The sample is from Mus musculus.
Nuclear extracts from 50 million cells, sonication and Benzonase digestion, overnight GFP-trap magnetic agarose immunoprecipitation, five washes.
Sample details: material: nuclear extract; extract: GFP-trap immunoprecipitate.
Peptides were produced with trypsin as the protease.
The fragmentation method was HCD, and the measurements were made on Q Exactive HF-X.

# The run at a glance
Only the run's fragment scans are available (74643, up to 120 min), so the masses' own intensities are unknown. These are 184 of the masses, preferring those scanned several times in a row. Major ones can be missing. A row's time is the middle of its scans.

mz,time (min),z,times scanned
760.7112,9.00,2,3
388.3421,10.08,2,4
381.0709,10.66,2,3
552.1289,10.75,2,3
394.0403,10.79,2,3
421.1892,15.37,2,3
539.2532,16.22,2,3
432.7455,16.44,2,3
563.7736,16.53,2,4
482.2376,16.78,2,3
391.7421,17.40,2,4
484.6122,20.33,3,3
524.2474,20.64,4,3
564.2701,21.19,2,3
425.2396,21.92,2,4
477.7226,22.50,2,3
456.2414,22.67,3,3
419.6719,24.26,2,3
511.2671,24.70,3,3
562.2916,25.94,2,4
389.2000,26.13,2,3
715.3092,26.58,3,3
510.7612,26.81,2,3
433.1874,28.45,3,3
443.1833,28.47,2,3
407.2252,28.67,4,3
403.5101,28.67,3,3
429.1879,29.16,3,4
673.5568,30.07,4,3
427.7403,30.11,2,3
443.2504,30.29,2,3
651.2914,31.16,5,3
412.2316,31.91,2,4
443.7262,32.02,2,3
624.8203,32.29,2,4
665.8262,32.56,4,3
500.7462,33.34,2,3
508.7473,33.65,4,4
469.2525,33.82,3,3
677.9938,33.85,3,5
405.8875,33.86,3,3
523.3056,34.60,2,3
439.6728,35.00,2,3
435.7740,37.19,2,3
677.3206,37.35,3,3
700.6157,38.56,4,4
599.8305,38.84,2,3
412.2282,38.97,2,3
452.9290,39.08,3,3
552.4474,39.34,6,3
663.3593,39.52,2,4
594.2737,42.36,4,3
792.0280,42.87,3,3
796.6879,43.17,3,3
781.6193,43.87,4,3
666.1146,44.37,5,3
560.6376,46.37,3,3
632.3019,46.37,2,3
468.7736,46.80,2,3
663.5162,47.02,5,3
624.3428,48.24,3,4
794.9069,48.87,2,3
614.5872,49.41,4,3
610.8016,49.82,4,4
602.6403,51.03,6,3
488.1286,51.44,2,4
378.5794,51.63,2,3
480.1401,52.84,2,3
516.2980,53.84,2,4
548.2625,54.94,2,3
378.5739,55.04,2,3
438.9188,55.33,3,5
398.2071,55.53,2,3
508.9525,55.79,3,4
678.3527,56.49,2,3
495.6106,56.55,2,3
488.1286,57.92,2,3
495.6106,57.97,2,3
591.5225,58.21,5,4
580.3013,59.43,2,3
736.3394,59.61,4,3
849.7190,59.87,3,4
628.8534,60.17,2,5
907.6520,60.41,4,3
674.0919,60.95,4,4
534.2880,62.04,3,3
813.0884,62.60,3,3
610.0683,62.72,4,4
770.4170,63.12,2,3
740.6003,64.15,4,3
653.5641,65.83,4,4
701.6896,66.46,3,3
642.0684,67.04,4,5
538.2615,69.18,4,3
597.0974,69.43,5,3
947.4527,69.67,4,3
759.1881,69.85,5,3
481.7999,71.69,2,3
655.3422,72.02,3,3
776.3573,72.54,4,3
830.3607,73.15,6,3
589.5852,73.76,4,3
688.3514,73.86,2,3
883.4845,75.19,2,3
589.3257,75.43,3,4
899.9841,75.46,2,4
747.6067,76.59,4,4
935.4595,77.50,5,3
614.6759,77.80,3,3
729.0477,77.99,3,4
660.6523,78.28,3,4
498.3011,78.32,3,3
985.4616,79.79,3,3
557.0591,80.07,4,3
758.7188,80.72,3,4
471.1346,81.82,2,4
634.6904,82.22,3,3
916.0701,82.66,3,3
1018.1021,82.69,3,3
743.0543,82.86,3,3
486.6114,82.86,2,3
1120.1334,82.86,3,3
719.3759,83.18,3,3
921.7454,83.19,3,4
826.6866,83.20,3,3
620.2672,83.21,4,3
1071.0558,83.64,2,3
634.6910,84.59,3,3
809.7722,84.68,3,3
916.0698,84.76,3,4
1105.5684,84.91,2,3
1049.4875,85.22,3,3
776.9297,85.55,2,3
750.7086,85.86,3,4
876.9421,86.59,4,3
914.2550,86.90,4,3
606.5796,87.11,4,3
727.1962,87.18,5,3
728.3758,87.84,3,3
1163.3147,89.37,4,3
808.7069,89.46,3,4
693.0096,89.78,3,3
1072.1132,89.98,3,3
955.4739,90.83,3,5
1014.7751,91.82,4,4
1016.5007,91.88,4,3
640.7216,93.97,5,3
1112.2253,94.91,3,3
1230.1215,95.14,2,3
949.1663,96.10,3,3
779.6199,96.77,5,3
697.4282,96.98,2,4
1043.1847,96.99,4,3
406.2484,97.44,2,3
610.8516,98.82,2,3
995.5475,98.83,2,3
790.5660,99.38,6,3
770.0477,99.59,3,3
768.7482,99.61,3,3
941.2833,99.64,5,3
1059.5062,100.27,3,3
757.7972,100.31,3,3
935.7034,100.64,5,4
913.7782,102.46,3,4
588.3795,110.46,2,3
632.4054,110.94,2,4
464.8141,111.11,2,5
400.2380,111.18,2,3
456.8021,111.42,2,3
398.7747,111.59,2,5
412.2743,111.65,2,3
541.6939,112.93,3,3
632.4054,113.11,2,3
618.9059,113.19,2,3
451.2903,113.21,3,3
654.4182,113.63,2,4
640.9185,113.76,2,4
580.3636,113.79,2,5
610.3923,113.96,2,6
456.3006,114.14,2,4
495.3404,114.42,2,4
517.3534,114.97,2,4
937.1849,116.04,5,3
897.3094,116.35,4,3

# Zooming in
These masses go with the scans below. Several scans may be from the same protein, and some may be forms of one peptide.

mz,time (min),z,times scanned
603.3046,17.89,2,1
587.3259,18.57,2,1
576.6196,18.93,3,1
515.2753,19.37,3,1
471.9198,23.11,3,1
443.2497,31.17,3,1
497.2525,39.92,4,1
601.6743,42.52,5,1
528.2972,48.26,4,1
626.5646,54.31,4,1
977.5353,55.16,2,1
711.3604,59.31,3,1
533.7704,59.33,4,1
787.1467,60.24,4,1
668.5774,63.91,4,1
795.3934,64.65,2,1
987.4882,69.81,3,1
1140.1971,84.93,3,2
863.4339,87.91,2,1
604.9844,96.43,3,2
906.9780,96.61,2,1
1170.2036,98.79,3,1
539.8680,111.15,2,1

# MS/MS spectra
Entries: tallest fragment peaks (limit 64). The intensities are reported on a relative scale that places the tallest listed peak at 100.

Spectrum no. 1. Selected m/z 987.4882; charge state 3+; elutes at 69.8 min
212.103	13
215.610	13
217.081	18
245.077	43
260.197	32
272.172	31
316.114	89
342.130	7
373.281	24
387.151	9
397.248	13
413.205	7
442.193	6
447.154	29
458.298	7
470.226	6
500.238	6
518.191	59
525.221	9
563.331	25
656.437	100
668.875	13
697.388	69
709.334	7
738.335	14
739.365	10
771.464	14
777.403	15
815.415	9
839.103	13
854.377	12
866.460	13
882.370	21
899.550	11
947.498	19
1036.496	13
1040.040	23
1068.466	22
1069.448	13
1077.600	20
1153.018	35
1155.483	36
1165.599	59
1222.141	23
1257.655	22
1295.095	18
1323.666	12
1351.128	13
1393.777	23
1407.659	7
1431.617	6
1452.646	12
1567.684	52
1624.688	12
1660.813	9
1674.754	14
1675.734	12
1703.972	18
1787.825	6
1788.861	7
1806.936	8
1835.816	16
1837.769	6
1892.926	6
Ranked matches:
1. DEAMAIGGHWSPSLDGPNPEKDPSVLIK [almost certain]
Protein: Cell division cycle and apoptosis regulator protein 1 (Ccar1, Q8CH18)
Peak identities:
212.103 → int(PN)
217.081 → a2
245.077 → b2
260.197 → y2
316.114 → b3
373.281 → y3
413.205 → int(PSLD)
447.154 → b4
470.226 → int(PEKD)
518.191 → b5
563.331 → y10²⁺
656.437 → y6
668.875 → y12²⁺
697.388 → y13²⁺
771.464 → y7
854.377 → a9
882.370 → b9
899.550 → y8
1040.040 → y19²⁺
1068.466 → b10
1153.018 → b22²⁺
1155.483 → b11
1165.599 → y22²⁺
1222.141 → y23²⁺
1257.655 → y24²⁺
1351.128 → b26²⁺
1393.777 → y13
1407.659 → b27²⁺
1452.646 → b14
1567.684 → b15
1624.688 → b16
1835.816 → b18

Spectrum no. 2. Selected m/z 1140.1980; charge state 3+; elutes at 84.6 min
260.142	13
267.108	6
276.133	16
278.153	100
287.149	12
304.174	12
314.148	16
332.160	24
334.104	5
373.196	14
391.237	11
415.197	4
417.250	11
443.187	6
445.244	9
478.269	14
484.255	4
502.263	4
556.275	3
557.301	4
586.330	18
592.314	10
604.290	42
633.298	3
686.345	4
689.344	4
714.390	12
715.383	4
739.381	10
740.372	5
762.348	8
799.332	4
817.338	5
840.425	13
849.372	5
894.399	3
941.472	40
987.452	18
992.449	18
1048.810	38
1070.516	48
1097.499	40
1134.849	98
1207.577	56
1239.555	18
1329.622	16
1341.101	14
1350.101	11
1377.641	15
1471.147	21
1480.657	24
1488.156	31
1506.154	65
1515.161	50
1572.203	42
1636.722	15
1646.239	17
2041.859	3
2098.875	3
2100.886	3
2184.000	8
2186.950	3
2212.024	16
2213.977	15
Ranked matches:
1. FRCPE[Dehydrated]ALFQPSFLGM[Oxidation]ESCGIHETTFNSIMK [less likely]
2. FRCPEALFQPSFLGM[Oxidation]E[Dehydrated]SCGIHETTFNSIMK [less likely]
3. FRCPEALFQPS[Dehydrated]FLGM[Oxidation]ESCGIHETTFNSIMK [less likely]
4. FRCPEALFQPSFLGM[Oxidation]ES[Dehydrated]CGIHETTFNSIMK [less likely]
Too few site-determining ions to place the modification firmly.
Protein: Actin, cytoplasmic 2 (Actg1, P63260) (or a close relative), if the peptide is right
Peak identities, assuming the first:
260.142 → y2-H2O
267.108 → int(HE)
276.133 → int(FQ)
278.153 → y2
287.149 → b2-NH3
304.174 → b2
314.148 → int(PSF-H2O)
332.160 → int(PSF)
334.104 → int(GM[Oxidation]E)
391.237 → y3
445.244 → int(PSFL)
478.269 → y4
502.263 → int(PSFLG)
592.314 → y5
604.290 → y10²⁺
689.344 → y12²⁺
739.381 → y6
840.425 → y7
941.472 → y8
1070.516 → y9
1097.499 → b20-H2O²⁺
1207.577 → y10
1239.555 → b22²⁺
1471.147 → b26²⁺
1506.154 → b27-NH3²⁺
1636.722 → b29²⁺
2184.000 → y20-CH4SO

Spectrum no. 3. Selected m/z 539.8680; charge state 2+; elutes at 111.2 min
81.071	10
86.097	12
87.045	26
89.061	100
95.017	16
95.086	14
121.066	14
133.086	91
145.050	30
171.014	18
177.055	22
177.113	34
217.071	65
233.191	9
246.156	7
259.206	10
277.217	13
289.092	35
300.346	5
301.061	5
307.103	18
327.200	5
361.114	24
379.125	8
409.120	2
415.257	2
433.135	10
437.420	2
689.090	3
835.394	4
Ranked matches: none found

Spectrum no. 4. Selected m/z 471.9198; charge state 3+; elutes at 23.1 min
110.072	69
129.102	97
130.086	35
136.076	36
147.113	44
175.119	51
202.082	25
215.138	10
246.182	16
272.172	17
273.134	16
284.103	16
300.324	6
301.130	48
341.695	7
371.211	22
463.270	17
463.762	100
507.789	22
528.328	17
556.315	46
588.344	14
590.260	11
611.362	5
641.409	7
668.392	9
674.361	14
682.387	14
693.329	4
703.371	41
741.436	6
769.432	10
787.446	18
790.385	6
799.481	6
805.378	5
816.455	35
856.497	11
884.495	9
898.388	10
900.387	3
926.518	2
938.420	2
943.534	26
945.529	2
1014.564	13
Ranked matches:
1. NSTPASGSALQKPR [more likely than not]
Peak identities:
175.119 → y1
202.082 → b2
272.172 → y2
371.211 → y11³⁺
463.270 → y9-H2O²⁺
463.762 → y9-NH3²⁺
507.789 → y10²⁺
528.328 → y4
556.315 → y11²⁺
641.409 → y5
799.481 → y7
856.497 → y8
943.534 → y9
1014.564 → y10

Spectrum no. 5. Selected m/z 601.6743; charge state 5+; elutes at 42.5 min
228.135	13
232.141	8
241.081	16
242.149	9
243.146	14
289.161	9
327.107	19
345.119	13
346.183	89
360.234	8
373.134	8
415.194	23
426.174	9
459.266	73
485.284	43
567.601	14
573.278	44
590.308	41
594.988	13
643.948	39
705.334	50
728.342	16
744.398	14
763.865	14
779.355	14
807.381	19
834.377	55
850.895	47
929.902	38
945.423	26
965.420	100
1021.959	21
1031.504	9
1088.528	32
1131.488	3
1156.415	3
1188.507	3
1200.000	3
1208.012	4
Ranked matches:
1. KLTDTSKDDENHEESEALQEDMLGNR [highly likely]
Protein: Cell division cycle and apoptosis regulator protein 1 (Ccar1, Q8CH18)
Peak identities:
242.149 → int(LQ)
289.161 → y2
346.183 → y3
373.134 → int(QED)
459.266 → y4
573.278 → y5-NH3
590.308 → y5
643.948 → b17³⁺
705.334 → y6
834.377 → y7
929.902 → b16²⁺
965.420 → b17²⁺
1021.959 → b18²⁺

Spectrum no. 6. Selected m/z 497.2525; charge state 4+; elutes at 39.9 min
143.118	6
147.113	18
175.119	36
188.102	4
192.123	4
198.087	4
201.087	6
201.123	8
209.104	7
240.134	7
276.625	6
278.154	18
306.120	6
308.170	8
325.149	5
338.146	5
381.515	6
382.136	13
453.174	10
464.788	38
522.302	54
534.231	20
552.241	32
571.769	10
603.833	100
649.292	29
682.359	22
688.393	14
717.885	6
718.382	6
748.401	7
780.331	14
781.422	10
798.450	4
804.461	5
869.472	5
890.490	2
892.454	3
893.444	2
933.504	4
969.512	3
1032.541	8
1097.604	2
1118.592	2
Ranked matches:
1. VAHEDPMYDIIRENKR [highly likely]
Protein: Retinitis pigmentosa 9 protein homolog (rp9, P97762)
Peak identities:
143.118 → a2
175.119 → y1
209.104 → int(AH)
276.625 → b5²⁺
308.170 → b3
325.149 → b6²⁺
338.146 → int(AHE)
382.136 → int(HED)
453.174 → int(AHED)
464.788 → y7²⁺
522.302 → y8²⁺
534.231 → b5-H2O
552.241 → b5
603.833 → y9²⁺
649.292 → b6
717.885 → y11²⁺
718.382 → y11²⁺ isotope
780.331 → b7
798.450 → y6-NH3

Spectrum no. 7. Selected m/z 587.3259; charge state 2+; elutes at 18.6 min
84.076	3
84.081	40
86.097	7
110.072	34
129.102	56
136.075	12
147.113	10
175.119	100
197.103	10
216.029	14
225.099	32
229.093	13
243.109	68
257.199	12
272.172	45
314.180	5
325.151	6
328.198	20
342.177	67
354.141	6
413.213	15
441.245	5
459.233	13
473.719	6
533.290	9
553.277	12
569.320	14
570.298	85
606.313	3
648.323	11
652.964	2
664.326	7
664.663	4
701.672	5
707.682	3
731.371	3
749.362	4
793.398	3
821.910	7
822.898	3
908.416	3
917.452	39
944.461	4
Ranked matches:
1. KKPATDGMAVR [almost certain]
Protein: Histone deacetylase complex subunit SAP130 (Sap130, Q8BIH0)
Peak identities:
84.081 → Imm-K-NH3
175.119 → y1
257.199 → b2
328.198 → y3-NH3
459.233 → y9²⁺
533.290 → y5
648.323 → y6
749.362 → y7
917.452 → y9

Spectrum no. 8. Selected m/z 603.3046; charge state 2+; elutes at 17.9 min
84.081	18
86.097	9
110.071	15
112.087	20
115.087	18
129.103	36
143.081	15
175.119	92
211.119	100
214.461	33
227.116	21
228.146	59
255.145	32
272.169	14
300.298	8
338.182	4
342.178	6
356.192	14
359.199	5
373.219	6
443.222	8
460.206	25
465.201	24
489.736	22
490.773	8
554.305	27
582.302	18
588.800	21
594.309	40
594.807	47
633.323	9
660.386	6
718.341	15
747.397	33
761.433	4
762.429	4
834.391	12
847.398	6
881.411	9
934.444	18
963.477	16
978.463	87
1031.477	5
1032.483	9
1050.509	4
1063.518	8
Ranked matches:
1. ARPYGSSQSPR [almost certain]
Protein: M-phase-specific PLK1-interacting protein (Mplkip, Q9D011)
Peak identities:
112.087 → Imm-R-NH3
175.119 → y1
211.119 → b2-NH3
228.146 → b2
255.145 → y2-NH3
272.169 → y2
342.178 → y3-NH3
359.199 → y3
489.736 → y9²⁺
594.309 → p-H2O²⁺
594.807 → p-H2O²⁺ isotope
718.341 → y7
847.398 → b8
881.411 → y8
934.444 → b9
978.463 → y9
1031.477 → b10

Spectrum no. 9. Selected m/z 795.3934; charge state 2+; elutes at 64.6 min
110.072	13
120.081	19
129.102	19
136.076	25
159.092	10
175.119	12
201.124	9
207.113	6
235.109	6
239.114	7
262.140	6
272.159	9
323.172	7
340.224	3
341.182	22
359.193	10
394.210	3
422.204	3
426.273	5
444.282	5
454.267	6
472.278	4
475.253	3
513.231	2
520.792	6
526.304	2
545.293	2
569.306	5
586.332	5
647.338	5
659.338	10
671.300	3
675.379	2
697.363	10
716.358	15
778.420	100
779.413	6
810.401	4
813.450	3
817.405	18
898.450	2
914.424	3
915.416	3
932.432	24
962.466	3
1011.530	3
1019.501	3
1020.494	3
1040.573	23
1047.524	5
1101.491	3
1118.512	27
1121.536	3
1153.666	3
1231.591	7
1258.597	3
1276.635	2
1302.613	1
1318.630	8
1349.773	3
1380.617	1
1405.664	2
Ranked matches:
1. TGLSLWDTGPSNVDK [almost certain]
Protein: Serine/threonine-protein kinase Chk1 (Chek1, O35280)
Peak identities:
129.102 → y1-H2O
159.092 → Imm-W
262.140 → y2
272.159 → b3
341.182 → b4-H2O
359.193 → b4
444.282 → a5
454.267 → b5-H2O
472.278 → b5
475.253 → y4
513.231 → int(PSNVD)
659.338 → y6
716.358 → y7
817.405 → y8
914.424 → y9-H2O
932.432 → y9
1101.491 → y10-NH3
1118.512 → y10
1231.591 → y11
1318.630 → y12

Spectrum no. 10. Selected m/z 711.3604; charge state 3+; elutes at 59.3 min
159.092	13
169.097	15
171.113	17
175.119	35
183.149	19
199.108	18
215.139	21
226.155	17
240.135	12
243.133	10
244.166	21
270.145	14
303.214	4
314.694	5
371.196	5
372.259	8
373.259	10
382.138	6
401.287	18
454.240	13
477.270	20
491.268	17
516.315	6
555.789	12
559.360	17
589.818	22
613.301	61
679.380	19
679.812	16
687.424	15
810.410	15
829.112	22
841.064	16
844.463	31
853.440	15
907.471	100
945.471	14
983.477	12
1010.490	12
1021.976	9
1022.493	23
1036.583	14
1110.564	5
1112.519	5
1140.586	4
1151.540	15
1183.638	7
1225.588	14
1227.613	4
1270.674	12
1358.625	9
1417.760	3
Ranked matches:
1. LEQFRVAHEDPMYDIIR [almost certain]
Protein: Retinitis pigmentosa 9 protein homolog (rp9, P97762)
Peak identities:
171.113 → int(VA)
175.119 → y1
215.139 → a2
243.133 → b2
371.196 → b3
382.138 → int(HED)
401.287 → y3
454.240 → y7²⁺
491.268 → b8²⁺
516.315 → y4
555.789 → b9²⁺
613.301 → b10²⁺
679.380 → y5
810.410 → y6
844.463 → b7
907.471 → y7
945.471 → y15²⁺
1022.493 → y8
1110.564 → b9
1151.540 → y9
1225.588 → b10

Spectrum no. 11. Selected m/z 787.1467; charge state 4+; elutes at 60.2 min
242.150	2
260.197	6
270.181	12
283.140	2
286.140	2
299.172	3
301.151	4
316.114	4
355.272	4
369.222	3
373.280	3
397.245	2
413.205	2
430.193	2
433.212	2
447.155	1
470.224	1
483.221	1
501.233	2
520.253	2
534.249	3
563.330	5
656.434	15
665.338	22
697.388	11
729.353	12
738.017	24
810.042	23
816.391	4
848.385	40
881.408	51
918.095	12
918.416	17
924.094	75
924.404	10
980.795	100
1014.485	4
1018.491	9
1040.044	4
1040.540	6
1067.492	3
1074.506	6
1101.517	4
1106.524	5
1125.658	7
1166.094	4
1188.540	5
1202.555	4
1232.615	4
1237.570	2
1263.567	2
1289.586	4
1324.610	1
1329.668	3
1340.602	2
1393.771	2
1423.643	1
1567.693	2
Compared with scan 1, the neutral mass is about 185.11 Da heavier. Recurring here: that scan's y2, y3, y6, y10²⁺, y13, y13²⁺ and y19²⁺. Shifted by that mass: that scan's b2 to 430.193 (b4 here), b3 to 501.233 (b5 here), b9 to 1067.492 (b11 here), b11 to 1340.602 (b13 here).
Ranked matches:
1. GKDEAMAIGGHWSPSLDGPNPEKDPSVLIK [highly likely]
Protein: Cell division cycle and apoptosis regulator protein 1 (Ccar1, Q8CH18)
Peak identities:
260.197 → y2
283.140 → b3-H2O
301.151 → b3
355.272 → y3-H2O
373.280 → y3
430.193 → b4
483.221 → b5-H2O
501.233 → b5
534.249 → b11²⁺
563.330 → y10²⁺
656.434 → y6
697.388 → y13²⁺
816.391 → b8
1040.044 → y19²⁺
1040.540 → y19²⁺ isotope
1067.492 → b11
1125.658 → y10
1340.602 → b13
1393.771 → y13

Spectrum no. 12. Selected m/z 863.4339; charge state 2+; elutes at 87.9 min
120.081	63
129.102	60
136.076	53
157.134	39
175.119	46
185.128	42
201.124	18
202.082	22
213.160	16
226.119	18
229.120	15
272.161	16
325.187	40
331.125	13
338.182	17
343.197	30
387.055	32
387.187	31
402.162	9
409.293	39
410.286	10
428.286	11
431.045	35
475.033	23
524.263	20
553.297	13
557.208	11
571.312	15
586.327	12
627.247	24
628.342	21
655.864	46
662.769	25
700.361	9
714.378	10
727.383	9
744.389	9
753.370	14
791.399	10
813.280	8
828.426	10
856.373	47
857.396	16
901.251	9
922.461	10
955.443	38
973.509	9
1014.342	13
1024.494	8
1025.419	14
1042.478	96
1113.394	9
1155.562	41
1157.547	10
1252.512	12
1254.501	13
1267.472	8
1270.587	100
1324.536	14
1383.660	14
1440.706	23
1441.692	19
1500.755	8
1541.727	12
Ranked matches:
1. ALTGIDLSVCTQWYR [almost certain]
Protein: Cell division cycle and apoptosis regulator protein 1 (Ccar1, Q8CH18)
Peak identities:
136.076 → Imm-Y
157.134 → a2
175.119 → y1
185.128 → b2
201.124 → int(LS)
229.120 → int(ID)
272.161 → int(LTG)
325.187 → b4-H2O
338.182 → y2
343.197 → b4
387.187 → int(TGID)
524.263 → y3
553.297 → b6-H2O
571.312 → b6
753.370 → y5
856.373 → y6
955.443 → y7
973.509 → b10
1042.478 → y8
1155.562 → y9
1270.587 → y10
1383.660 → y11
1440.706 → y12
1541.727 → y13

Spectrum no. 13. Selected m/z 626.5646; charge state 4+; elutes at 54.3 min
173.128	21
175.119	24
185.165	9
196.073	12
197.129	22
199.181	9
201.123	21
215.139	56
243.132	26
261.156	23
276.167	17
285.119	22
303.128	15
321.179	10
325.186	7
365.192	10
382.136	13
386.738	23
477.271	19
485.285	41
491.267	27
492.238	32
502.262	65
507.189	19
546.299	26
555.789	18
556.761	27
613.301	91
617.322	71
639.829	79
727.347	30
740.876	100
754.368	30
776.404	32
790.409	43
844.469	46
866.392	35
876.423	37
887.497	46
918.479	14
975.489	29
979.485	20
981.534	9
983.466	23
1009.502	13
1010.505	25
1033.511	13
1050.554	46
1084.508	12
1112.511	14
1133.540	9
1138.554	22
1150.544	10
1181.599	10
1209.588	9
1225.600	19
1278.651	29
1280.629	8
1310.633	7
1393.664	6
Compared with scan 10, the neutral mass is about 371.17 Da heavier. Shared peaks include scan 10's b2, b7, b8²⁺, b9²⁺, b10 and b10²⁺. Moved by the same mass: scan 10's y1 to 546.299 (y4 here), y4 to 887.497 (y7 here), y5 to 1050.554 (y8 here), y6 to 1181.599 (y9 here), y7 to 1278.651 (y10 here).
Ranked matches:
1. LEQFRVAHEDPMYDIIRENK [almost certain]
Protein: Retinitis pigmentosa 9 protein homolog (rp9, P97762)
Peak identities:
215.139 → a2
243.132 → b2
261.156 → y2
382.136 → int(HED)
386.738 → y6²⁺
491.267 → b8²⁺
507.189 → int(DPMY)
546.299 → y4
555.789 → b9²⁺
613.301 → b10²⁺
639.829 → y10²⁺
727.347 → b12²⁺
754.368 → y18³⁺
844.469 → b7
866.392 → b14²⁺
887.497 → y7
979.485 → b16²⁺
981.534 → b8
1050.554 → y8
1181.599 → y9
1225.600 → b10
1278.651 → y10
1393.664 → y11

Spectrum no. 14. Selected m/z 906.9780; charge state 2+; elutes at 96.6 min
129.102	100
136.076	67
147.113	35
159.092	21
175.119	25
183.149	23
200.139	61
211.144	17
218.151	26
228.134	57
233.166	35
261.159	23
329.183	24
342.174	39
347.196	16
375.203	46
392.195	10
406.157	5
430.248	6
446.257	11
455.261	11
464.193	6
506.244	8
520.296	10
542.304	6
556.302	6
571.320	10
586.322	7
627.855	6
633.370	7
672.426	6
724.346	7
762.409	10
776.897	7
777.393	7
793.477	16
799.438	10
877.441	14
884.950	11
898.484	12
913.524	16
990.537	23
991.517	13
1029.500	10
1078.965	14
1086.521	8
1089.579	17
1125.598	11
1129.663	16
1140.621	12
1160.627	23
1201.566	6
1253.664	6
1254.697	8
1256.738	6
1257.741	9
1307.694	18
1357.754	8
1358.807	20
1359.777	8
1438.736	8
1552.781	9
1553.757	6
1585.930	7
Ranked matches:
1. FINMFAVLDELKNMK [highly likely]
Protein: Cytoplasmic FMR1-interacting protein 1 (Cyfip1, Q7TMB8) (or a close relative)
Peak identities:
129.102 → y1-H2O
147.113 → y1
233.166 → a2
261.159 → b2
375.203 → b3
392.195 → y3
464.193 → int(NMFA)
506.244 → b4
520.296 → y4
633.370 → y5
724.346 → b6
762.409 → y6
776.897 → y13²⁺
777.393 → y13²⁺ isotope
877.441 → y7
990.537 → y8
1089.579 → y9
1160.627 → y10
1307.694 → y11
1438.736 → y12
1552.781 → y13
Likely interfering peptide: NINITKDLLDLLVEAK [z=2] - y2 218.151, b2 228.134, b3 342.174, y4 446.257, b4 455.261, y6 672.426, b10 1140.621, y11 1256.738

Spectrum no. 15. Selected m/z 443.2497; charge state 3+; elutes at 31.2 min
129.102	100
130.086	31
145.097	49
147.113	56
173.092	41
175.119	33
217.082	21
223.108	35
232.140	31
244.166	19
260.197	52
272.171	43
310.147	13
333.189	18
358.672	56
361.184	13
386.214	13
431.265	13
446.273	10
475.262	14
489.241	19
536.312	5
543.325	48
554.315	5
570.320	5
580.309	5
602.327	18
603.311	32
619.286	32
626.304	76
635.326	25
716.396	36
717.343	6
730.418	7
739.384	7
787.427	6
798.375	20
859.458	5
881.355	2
Ranked matches:
1. QQLVEKLQGER [highly likely]
Protein: Cell division cycle and apoptosis regulator protein 1 (Ccar1, Q8CH18)
Peak identities:
175.119 → y1
361.184 → y3
489.241 → y4
536.312 → y9²⁺
580.309 → b5-H2O
602.327 → y5
730.418 → y6
859.458 → y7

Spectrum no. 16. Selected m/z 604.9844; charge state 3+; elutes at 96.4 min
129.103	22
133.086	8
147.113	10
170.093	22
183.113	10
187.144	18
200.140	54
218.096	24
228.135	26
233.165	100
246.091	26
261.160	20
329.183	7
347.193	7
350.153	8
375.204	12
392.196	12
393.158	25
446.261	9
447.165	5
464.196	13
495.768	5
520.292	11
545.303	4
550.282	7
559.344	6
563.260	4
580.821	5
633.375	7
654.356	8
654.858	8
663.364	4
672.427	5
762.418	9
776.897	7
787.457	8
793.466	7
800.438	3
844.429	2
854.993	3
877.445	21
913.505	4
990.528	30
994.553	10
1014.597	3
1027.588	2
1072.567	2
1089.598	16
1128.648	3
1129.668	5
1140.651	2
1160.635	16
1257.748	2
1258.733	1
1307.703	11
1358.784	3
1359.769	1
The same neutral mass as scan 14, in a different charge state and at about the same time. The peaks in common include that scan's y5, y6, y7, y8, y9, y10, y11 and y13²⁺.
Ranked matches:
1. FINMFAVLDELKNMK [almost certain]
Protein: Cytoplasmic FMR1-interacting protein 1 (Cyfip1, Q7TMB8) (or a close relative)
Peak identities:
129.103 → y1-H2O
147.113 → y1
218.096 → int(NM-CO)
233.165 → a2
246.091 → int(NM)
261.160 → b2
350.153 → int(MFA)
375.204 → b3
392.196 → y3
393.158 → int(NMF)
464.196 → int(NMFA)
495.768 → y8²⁺
520.292 → y4
545.303 → y9²⁺
580.821 → y10²⁺
633.375 → y5
654.356 → y11²⁺
654.858 → y11²⁺ isotope
762.418 → y6
776.897 → y13²⁺
877.445 → y7
990.528 → y8
1072.567 → y9-NH3
1089.598 → y9
1160.635 → y10
1307.703 → y11
Likely interfering peptide: NINITKDLLDLLVEAK [z=3] - b2 228.135, y3 347.193, y4 446.261, y5 559.344, y6 672.427, y7 787.457, y10 1128.648

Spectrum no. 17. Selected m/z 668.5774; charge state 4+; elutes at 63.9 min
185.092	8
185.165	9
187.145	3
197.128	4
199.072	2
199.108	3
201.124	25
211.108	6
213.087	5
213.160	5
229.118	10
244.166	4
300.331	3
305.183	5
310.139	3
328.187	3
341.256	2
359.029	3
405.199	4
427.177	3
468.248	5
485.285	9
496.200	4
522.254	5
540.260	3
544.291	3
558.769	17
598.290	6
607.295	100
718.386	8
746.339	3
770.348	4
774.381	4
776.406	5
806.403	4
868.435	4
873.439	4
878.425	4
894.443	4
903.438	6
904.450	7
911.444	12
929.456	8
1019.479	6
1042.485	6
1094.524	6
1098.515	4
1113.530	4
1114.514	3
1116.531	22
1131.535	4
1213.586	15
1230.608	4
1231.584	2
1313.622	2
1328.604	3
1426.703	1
Ranked matches:
1. EVESLEKNMAVLDPPDADHLYSAK [almost certain]
Protein: Cell division cycle and apoptosis regulator protein 1 (Ccar1, Q8CH18)
Peak identities:
185.092 → int(DP-CO)
185.165 → int(VL-CO)
201.124 → a2
211.108 → b2-H2O
213.087 → int(DP)
213.160 → int(VL)
229.118 → b2
305.183 → y3
310.139 → int(DPP)
328.187 → int(VLD)
405.199 → y11³⁺
468.248 → y4
496.200 → int(PPDAD)
558.769 → y10²⁺
598.290 → y11-H2O²⁺
607.295 → y11²⁺
718.386 → y6
806.403 → y15²⁺
904.450 → y8
911.444 → b8-H2O
929.456 → b8
1019.479 → y9
1042.485 → b9-H2O
1098.515 → y10-H2O
1113.530 → b10-H2O
1114.514 → b10-NH3
1116.531 → y10
1131.535 → b10
1213.586 → y11
1230.608 → b11
1328.604 → y12

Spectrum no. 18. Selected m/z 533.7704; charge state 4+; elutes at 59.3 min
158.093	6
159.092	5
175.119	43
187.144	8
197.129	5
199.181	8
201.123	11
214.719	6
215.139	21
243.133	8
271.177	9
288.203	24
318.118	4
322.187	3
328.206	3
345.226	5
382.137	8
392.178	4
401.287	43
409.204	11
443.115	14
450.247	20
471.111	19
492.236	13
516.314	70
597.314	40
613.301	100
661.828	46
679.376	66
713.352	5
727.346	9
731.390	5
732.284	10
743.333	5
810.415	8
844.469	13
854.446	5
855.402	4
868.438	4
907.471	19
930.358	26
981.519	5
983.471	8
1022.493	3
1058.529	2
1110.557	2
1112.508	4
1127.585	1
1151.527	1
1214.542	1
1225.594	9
Same neutral mass as scan 10, in a different charge state and at about the same time. Shared peaks include that scan's y1, y3, y4, y5, y6, y7, y8 and y9.
Ranked matches:
1. LEQFRVAHEDPMYDIIR [almost certain]
Protein: Retinitis pigmentosa 9 protein homolog (rp9, P97762)
Peak identities:
158.093 → y1-NH3
175.119 → y1
215.139 → a2
243.133 → b2
271.177 → y2-NH3
288.203 → y2
382.137 → int(HED)
401.287 → y3
409.204 → b10³⁺
516.314 → y4
613.301 → b10²⁺
661.828 → b11²⁺
679.376 → y5
727.346 → b12²⁺
810.415 → y6
844.469 → b7
907.471 → y7
981.519 → b8
1022.493 → y8
1110.557 → b9
1151.527 → y9
1225.594 → b10

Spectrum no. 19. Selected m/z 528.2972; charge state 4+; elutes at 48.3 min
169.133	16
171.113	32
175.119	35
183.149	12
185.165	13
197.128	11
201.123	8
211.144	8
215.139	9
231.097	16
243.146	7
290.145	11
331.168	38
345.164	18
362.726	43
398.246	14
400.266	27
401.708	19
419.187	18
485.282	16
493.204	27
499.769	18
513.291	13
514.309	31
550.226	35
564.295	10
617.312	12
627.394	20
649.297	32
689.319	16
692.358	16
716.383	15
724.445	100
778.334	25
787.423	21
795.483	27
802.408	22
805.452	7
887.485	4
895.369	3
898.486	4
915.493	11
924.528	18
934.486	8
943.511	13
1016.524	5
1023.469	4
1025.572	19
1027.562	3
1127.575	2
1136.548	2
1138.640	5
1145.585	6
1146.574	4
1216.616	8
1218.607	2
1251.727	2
Ranked matches:
1. VAPEEHPVLLTEAPLNPKR [almost certain]
Protein: a variant or close relative of Actin, cytoplasmic 2 (Actg1, P63260)
Peak identities:
169.133 → int(PV-CO)
171.113 → b2
175.119 → y1
183.149 → int(PL-CO)
197.128 → int(PV)
211.144 → int(PL)
215.139 → int(LT)
231.097 → int(TE)
362.726 → y6²⁺
398.246 → y7²⁺
400.266 → y3
493.204 → int(PEEH)
513.291 → y9²⁺
514.309 → y4
627.394 → y5
724.445 → y6
795.483 → y7
924.528 → y8
1025.572 → y9

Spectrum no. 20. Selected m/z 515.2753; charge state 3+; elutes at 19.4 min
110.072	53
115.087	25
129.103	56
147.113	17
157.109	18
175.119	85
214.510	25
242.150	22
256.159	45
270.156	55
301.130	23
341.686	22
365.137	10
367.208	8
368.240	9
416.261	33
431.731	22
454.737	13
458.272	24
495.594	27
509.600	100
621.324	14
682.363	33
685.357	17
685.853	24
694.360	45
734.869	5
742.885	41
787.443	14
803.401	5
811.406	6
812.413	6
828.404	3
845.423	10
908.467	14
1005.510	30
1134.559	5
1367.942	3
Ranked matches:
1. RPREPPEHELQR [almost certain]
Protein: Retinitis pigmentosa 9 protein homolog (rp9, P97762)
Peak identities:
110.072 → Imm-H
157.109 → y1-H2O
175.119 → y1
242.150 → int(LQ)
270.156 → b4²⁺
341.686 → y5²⁺
367.208 → b6²⁺
416.261 → y3
431.731 → b7²⁺
454.737 → y7²⁺
509.600 → p-NH3³⁺
621.324 → b10²⁺
682.363 → y5
685.357 → b11²⁺
685.853 → y11-NH3²⁺
694.360 → y11²⁺
811.406 → y6
812.413 → y6 isotope
845.423 → b7-NH3
908.467 → y7
1005.510 → y8
1134.559 → y9

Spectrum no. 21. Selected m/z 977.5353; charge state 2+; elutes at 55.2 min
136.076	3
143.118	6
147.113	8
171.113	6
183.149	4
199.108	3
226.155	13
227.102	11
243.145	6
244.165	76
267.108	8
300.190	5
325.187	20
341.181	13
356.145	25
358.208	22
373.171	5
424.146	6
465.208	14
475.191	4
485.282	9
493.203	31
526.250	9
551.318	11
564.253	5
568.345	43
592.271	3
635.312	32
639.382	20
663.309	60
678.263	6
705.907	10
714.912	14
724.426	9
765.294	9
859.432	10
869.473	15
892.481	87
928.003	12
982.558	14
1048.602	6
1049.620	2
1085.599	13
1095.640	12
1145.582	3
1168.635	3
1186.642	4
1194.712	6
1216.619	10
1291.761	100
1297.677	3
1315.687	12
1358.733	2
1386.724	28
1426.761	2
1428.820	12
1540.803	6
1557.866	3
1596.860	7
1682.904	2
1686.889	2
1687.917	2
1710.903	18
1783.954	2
Against scan 19, this peptide measures about 156.10 Da lighter. Recurring here: scan 19's b2. Moved by the same mass: that scan's y3 to 244.165 (y2 here), y4 to 358.208 (y3 here), y6 to 568.345 (y5 here), y7 to 639.382 (y6 here), y9 to 869.473 (y8 here).
Ranked matches:
1. VAPEEHPVLLTEAPLNPK [almost certain]
Protein: Actin, cytoplasmic 2 (Actg1, P63260) (or a close relative)
Peak identities:
143.118 → a2
147.113 → y1
171.113 → b2
199.108 → int(PE-CO)
226.155 → y2-H2O
227.102 → int(PE)
244.165 → y2
267.108 → int(EH)
325.187 → int(PLN)
341.181 → y3-NH3
356.145 → int(PEE)
358.208 → y3
493.203 → int(PEEH)
526.250 → b5
551.318 → y5-NH3
568.345 → y5
635.312 → a6
639.382 → y6
663.309 → b6
705.907 → y13-H2O²⁺
714.912 → y13²⁺
859.432 → b8
869.473 → y8
892.481 → y16²⁺
928.003 → y17²⁺
982.558 → y9
1085.599 → b10
1095.640 → y10
1168.635 → b11-H2O
1186.642 → b11
1194.712 → y11
1291.761 → y12
1297.677 → b12-H2O
1315.687 → b12
1358.733 → a13
1386.724 → b13
1428.820 → y13
1557.866 → y14
1596.860 → b15
1682.904 → a16
1710.903 → b16
1783.954 → y16

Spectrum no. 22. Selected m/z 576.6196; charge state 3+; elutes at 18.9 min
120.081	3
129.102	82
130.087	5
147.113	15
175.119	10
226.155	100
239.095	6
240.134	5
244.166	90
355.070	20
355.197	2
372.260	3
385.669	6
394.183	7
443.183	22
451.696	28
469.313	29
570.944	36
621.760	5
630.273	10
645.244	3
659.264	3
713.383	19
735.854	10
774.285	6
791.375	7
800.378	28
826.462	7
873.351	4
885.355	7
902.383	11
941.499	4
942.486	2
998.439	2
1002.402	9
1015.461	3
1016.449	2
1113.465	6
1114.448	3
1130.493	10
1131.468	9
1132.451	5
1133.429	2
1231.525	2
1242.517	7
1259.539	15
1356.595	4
Ranked matches:
1. KEEREDDIDEPKPK [almost certain]
Protein: Cell division cycle and apoptosis regulator protein 1 (Ccar1, Q8CH18)
Peak identities:
129.102 → y1-H2O
130.087 → y1-NH3
147.113 → y1
226.155 → y2-H2O
240.134 → b2-H2O
244.166 → y2
355.197 → int(EPK)
372.260 → y3
385.669 → b6-NH3²⁺
394.183 → b6²⁺
443.183 → b7-NH3²⁺
451.696 → b7²⁺
469.313 → y4
570.944 → p-NH3³⁺
621.760 → b10-NH3²⁺
630.273 → b10²⁺
713.383 → y6
735.854 → y12²⁺
791.375 → b13²⁺
800.378 → y13²⁺
826.462 → y7
885.355 → b7-NH3
902.383 → b7
941.499 → y8
998.439 → b8-NH3
1015.461 → b8
1113.465 → b9-NH3
1130.493 → b9
1242.517 → b10-NH3
1259.539 → b10
1356.595 → b11

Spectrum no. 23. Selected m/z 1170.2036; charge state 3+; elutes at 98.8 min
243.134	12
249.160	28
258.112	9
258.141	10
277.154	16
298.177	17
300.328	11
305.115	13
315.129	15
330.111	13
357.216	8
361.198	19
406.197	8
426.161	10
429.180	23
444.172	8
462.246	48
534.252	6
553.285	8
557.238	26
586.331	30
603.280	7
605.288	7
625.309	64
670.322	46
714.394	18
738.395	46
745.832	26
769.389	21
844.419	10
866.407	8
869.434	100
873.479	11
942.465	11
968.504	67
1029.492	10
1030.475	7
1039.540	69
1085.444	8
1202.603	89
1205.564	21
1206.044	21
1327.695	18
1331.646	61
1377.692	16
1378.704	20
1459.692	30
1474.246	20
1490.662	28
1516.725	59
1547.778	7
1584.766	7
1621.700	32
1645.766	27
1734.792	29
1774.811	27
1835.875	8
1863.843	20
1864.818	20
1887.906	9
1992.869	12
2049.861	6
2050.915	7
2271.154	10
Ranked matches:
1. YIEQATVHSSMNEMLEEGQEYAVMLYTWR [almost certain]
Protein: Cytoplasmic FMR1-interacting protein 1 (Cyfip1, Q7TMB8)
Peak identities:
243.134 → int(IE)
249.160 → a2
277.154 → b2
315.129 → int(EGQ)
361.198 → y2
406.197 → b3
444.172 → int(EEGQ)
462.246 → y3
534.252 → b4
605.288 → b5
625.309 → y4
738.395 → y5
745.832 → b13²⁺
869.434 → y6
942.465 → b8
968.504 → y7
1029.492 → b9
1039.540 → y8
1202.603 → y9
1331.646 → y10
1459.692 → y11
1490.662 → b13
1516.725 → y12
1621.700 → b14
1645.766 → y13
1734.792 → b15
1774.811 → y14
1887.906 → y15
1992.869 → b17

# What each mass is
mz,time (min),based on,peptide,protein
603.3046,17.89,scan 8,ARPYGSSQSPR,Mplkip
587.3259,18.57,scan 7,KKPATDGMAVR,Sap130
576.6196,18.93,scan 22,KEEREDDIDEPKPK,Ccar1
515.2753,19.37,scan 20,RPREPPEHELQR,rp9
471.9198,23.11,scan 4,NSTPASGSALQKPR (uncertain),-
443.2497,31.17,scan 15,QQLVEKLQGER,Ccar1
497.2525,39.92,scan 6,VAHEDPMYDIIRENKR,rp9
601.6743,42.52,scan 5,KLTDTSKDDENHEESEALQEDMLGNR,Ccar1
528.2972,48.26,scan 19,VAPEEHPVLLTEAPLNPKR,a variant or close relative of Actg1
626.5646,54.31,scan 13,LEQFRVAHEDPMYDIIRENK,rp9
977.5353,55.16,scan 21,VAPEEHPVLLTEAPLNPK,Actg1 (or a close relative)
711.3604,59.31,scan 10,LEQFRVAHEDPMYDIIR,rp9
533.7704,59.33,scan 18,LEQFRVAHEDPMYDIIR,rp9
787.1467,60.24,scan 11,GKDEAMAIGGHWSPSLDGPNPEKDPSVLIK,Ccar1
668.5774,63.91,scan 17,EVESLEKNMAVLDPPDADHLYSAK,Ccar1
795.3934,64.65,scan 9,TGLSLWDTGPSNVDK,Chek1
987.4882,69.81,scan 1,DEAMAIGGHWSPSLDGPNPEKDPSVLIK,Ccar1
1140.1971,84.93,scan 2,FRCPE[Dehydrated]ALFQPSFLGM[Oxidation]ESCGIHETTFNSIMK (only a guess),"Actg1 (or a close relative), if the peptide is right"
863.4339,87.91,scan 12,ALTGIDLSVCTQWYR,Ccar1
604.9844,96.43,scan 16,FINMFAVLDELKNMK,Cyfip1 (or a close relative)
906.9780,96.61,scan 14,FINMFAVLDELKNMK,Cyfip1 (or a close relative)
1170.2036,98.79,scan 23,YIEQATVHSSMNEMLEEGQEYAVMLYTWR,Cyfip1
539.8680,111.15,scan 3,unlabelled,-

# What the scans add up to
- Scans 1, 5, 11, 12, 15, 17 and 22: 7 peptides of Cell division cycle and apoptosis regulator protein 1 (Ccar1, Q8CH18). These scans cover residues 422-445, 490-519, 527-541, 592-602, 812-825 and 974-999 of its 1146 residues.
- Scans 6, 10, 13, 18 and 20: 4 peptides of Retinitis pigmentosa 9 protein homolog (rp9, P97762). These scans cover residues 9-20 and 122-142 of its 213 residues.
- Scans 14, 16 and 23: 2 peptides of Cytoplasmic FMR1-interacting protein 1 (Cyfip1, Q7TMB8). These scans cover residues 59-87 and 164-178 of its 1253 residues. 1 of the peptides could also come from a close relative.
- Scans 19 and 21: 2 peptides of Actin, cytoplasmic 2 (Actg1, P63260) or of its close relatives. Scan 2 may belong here too.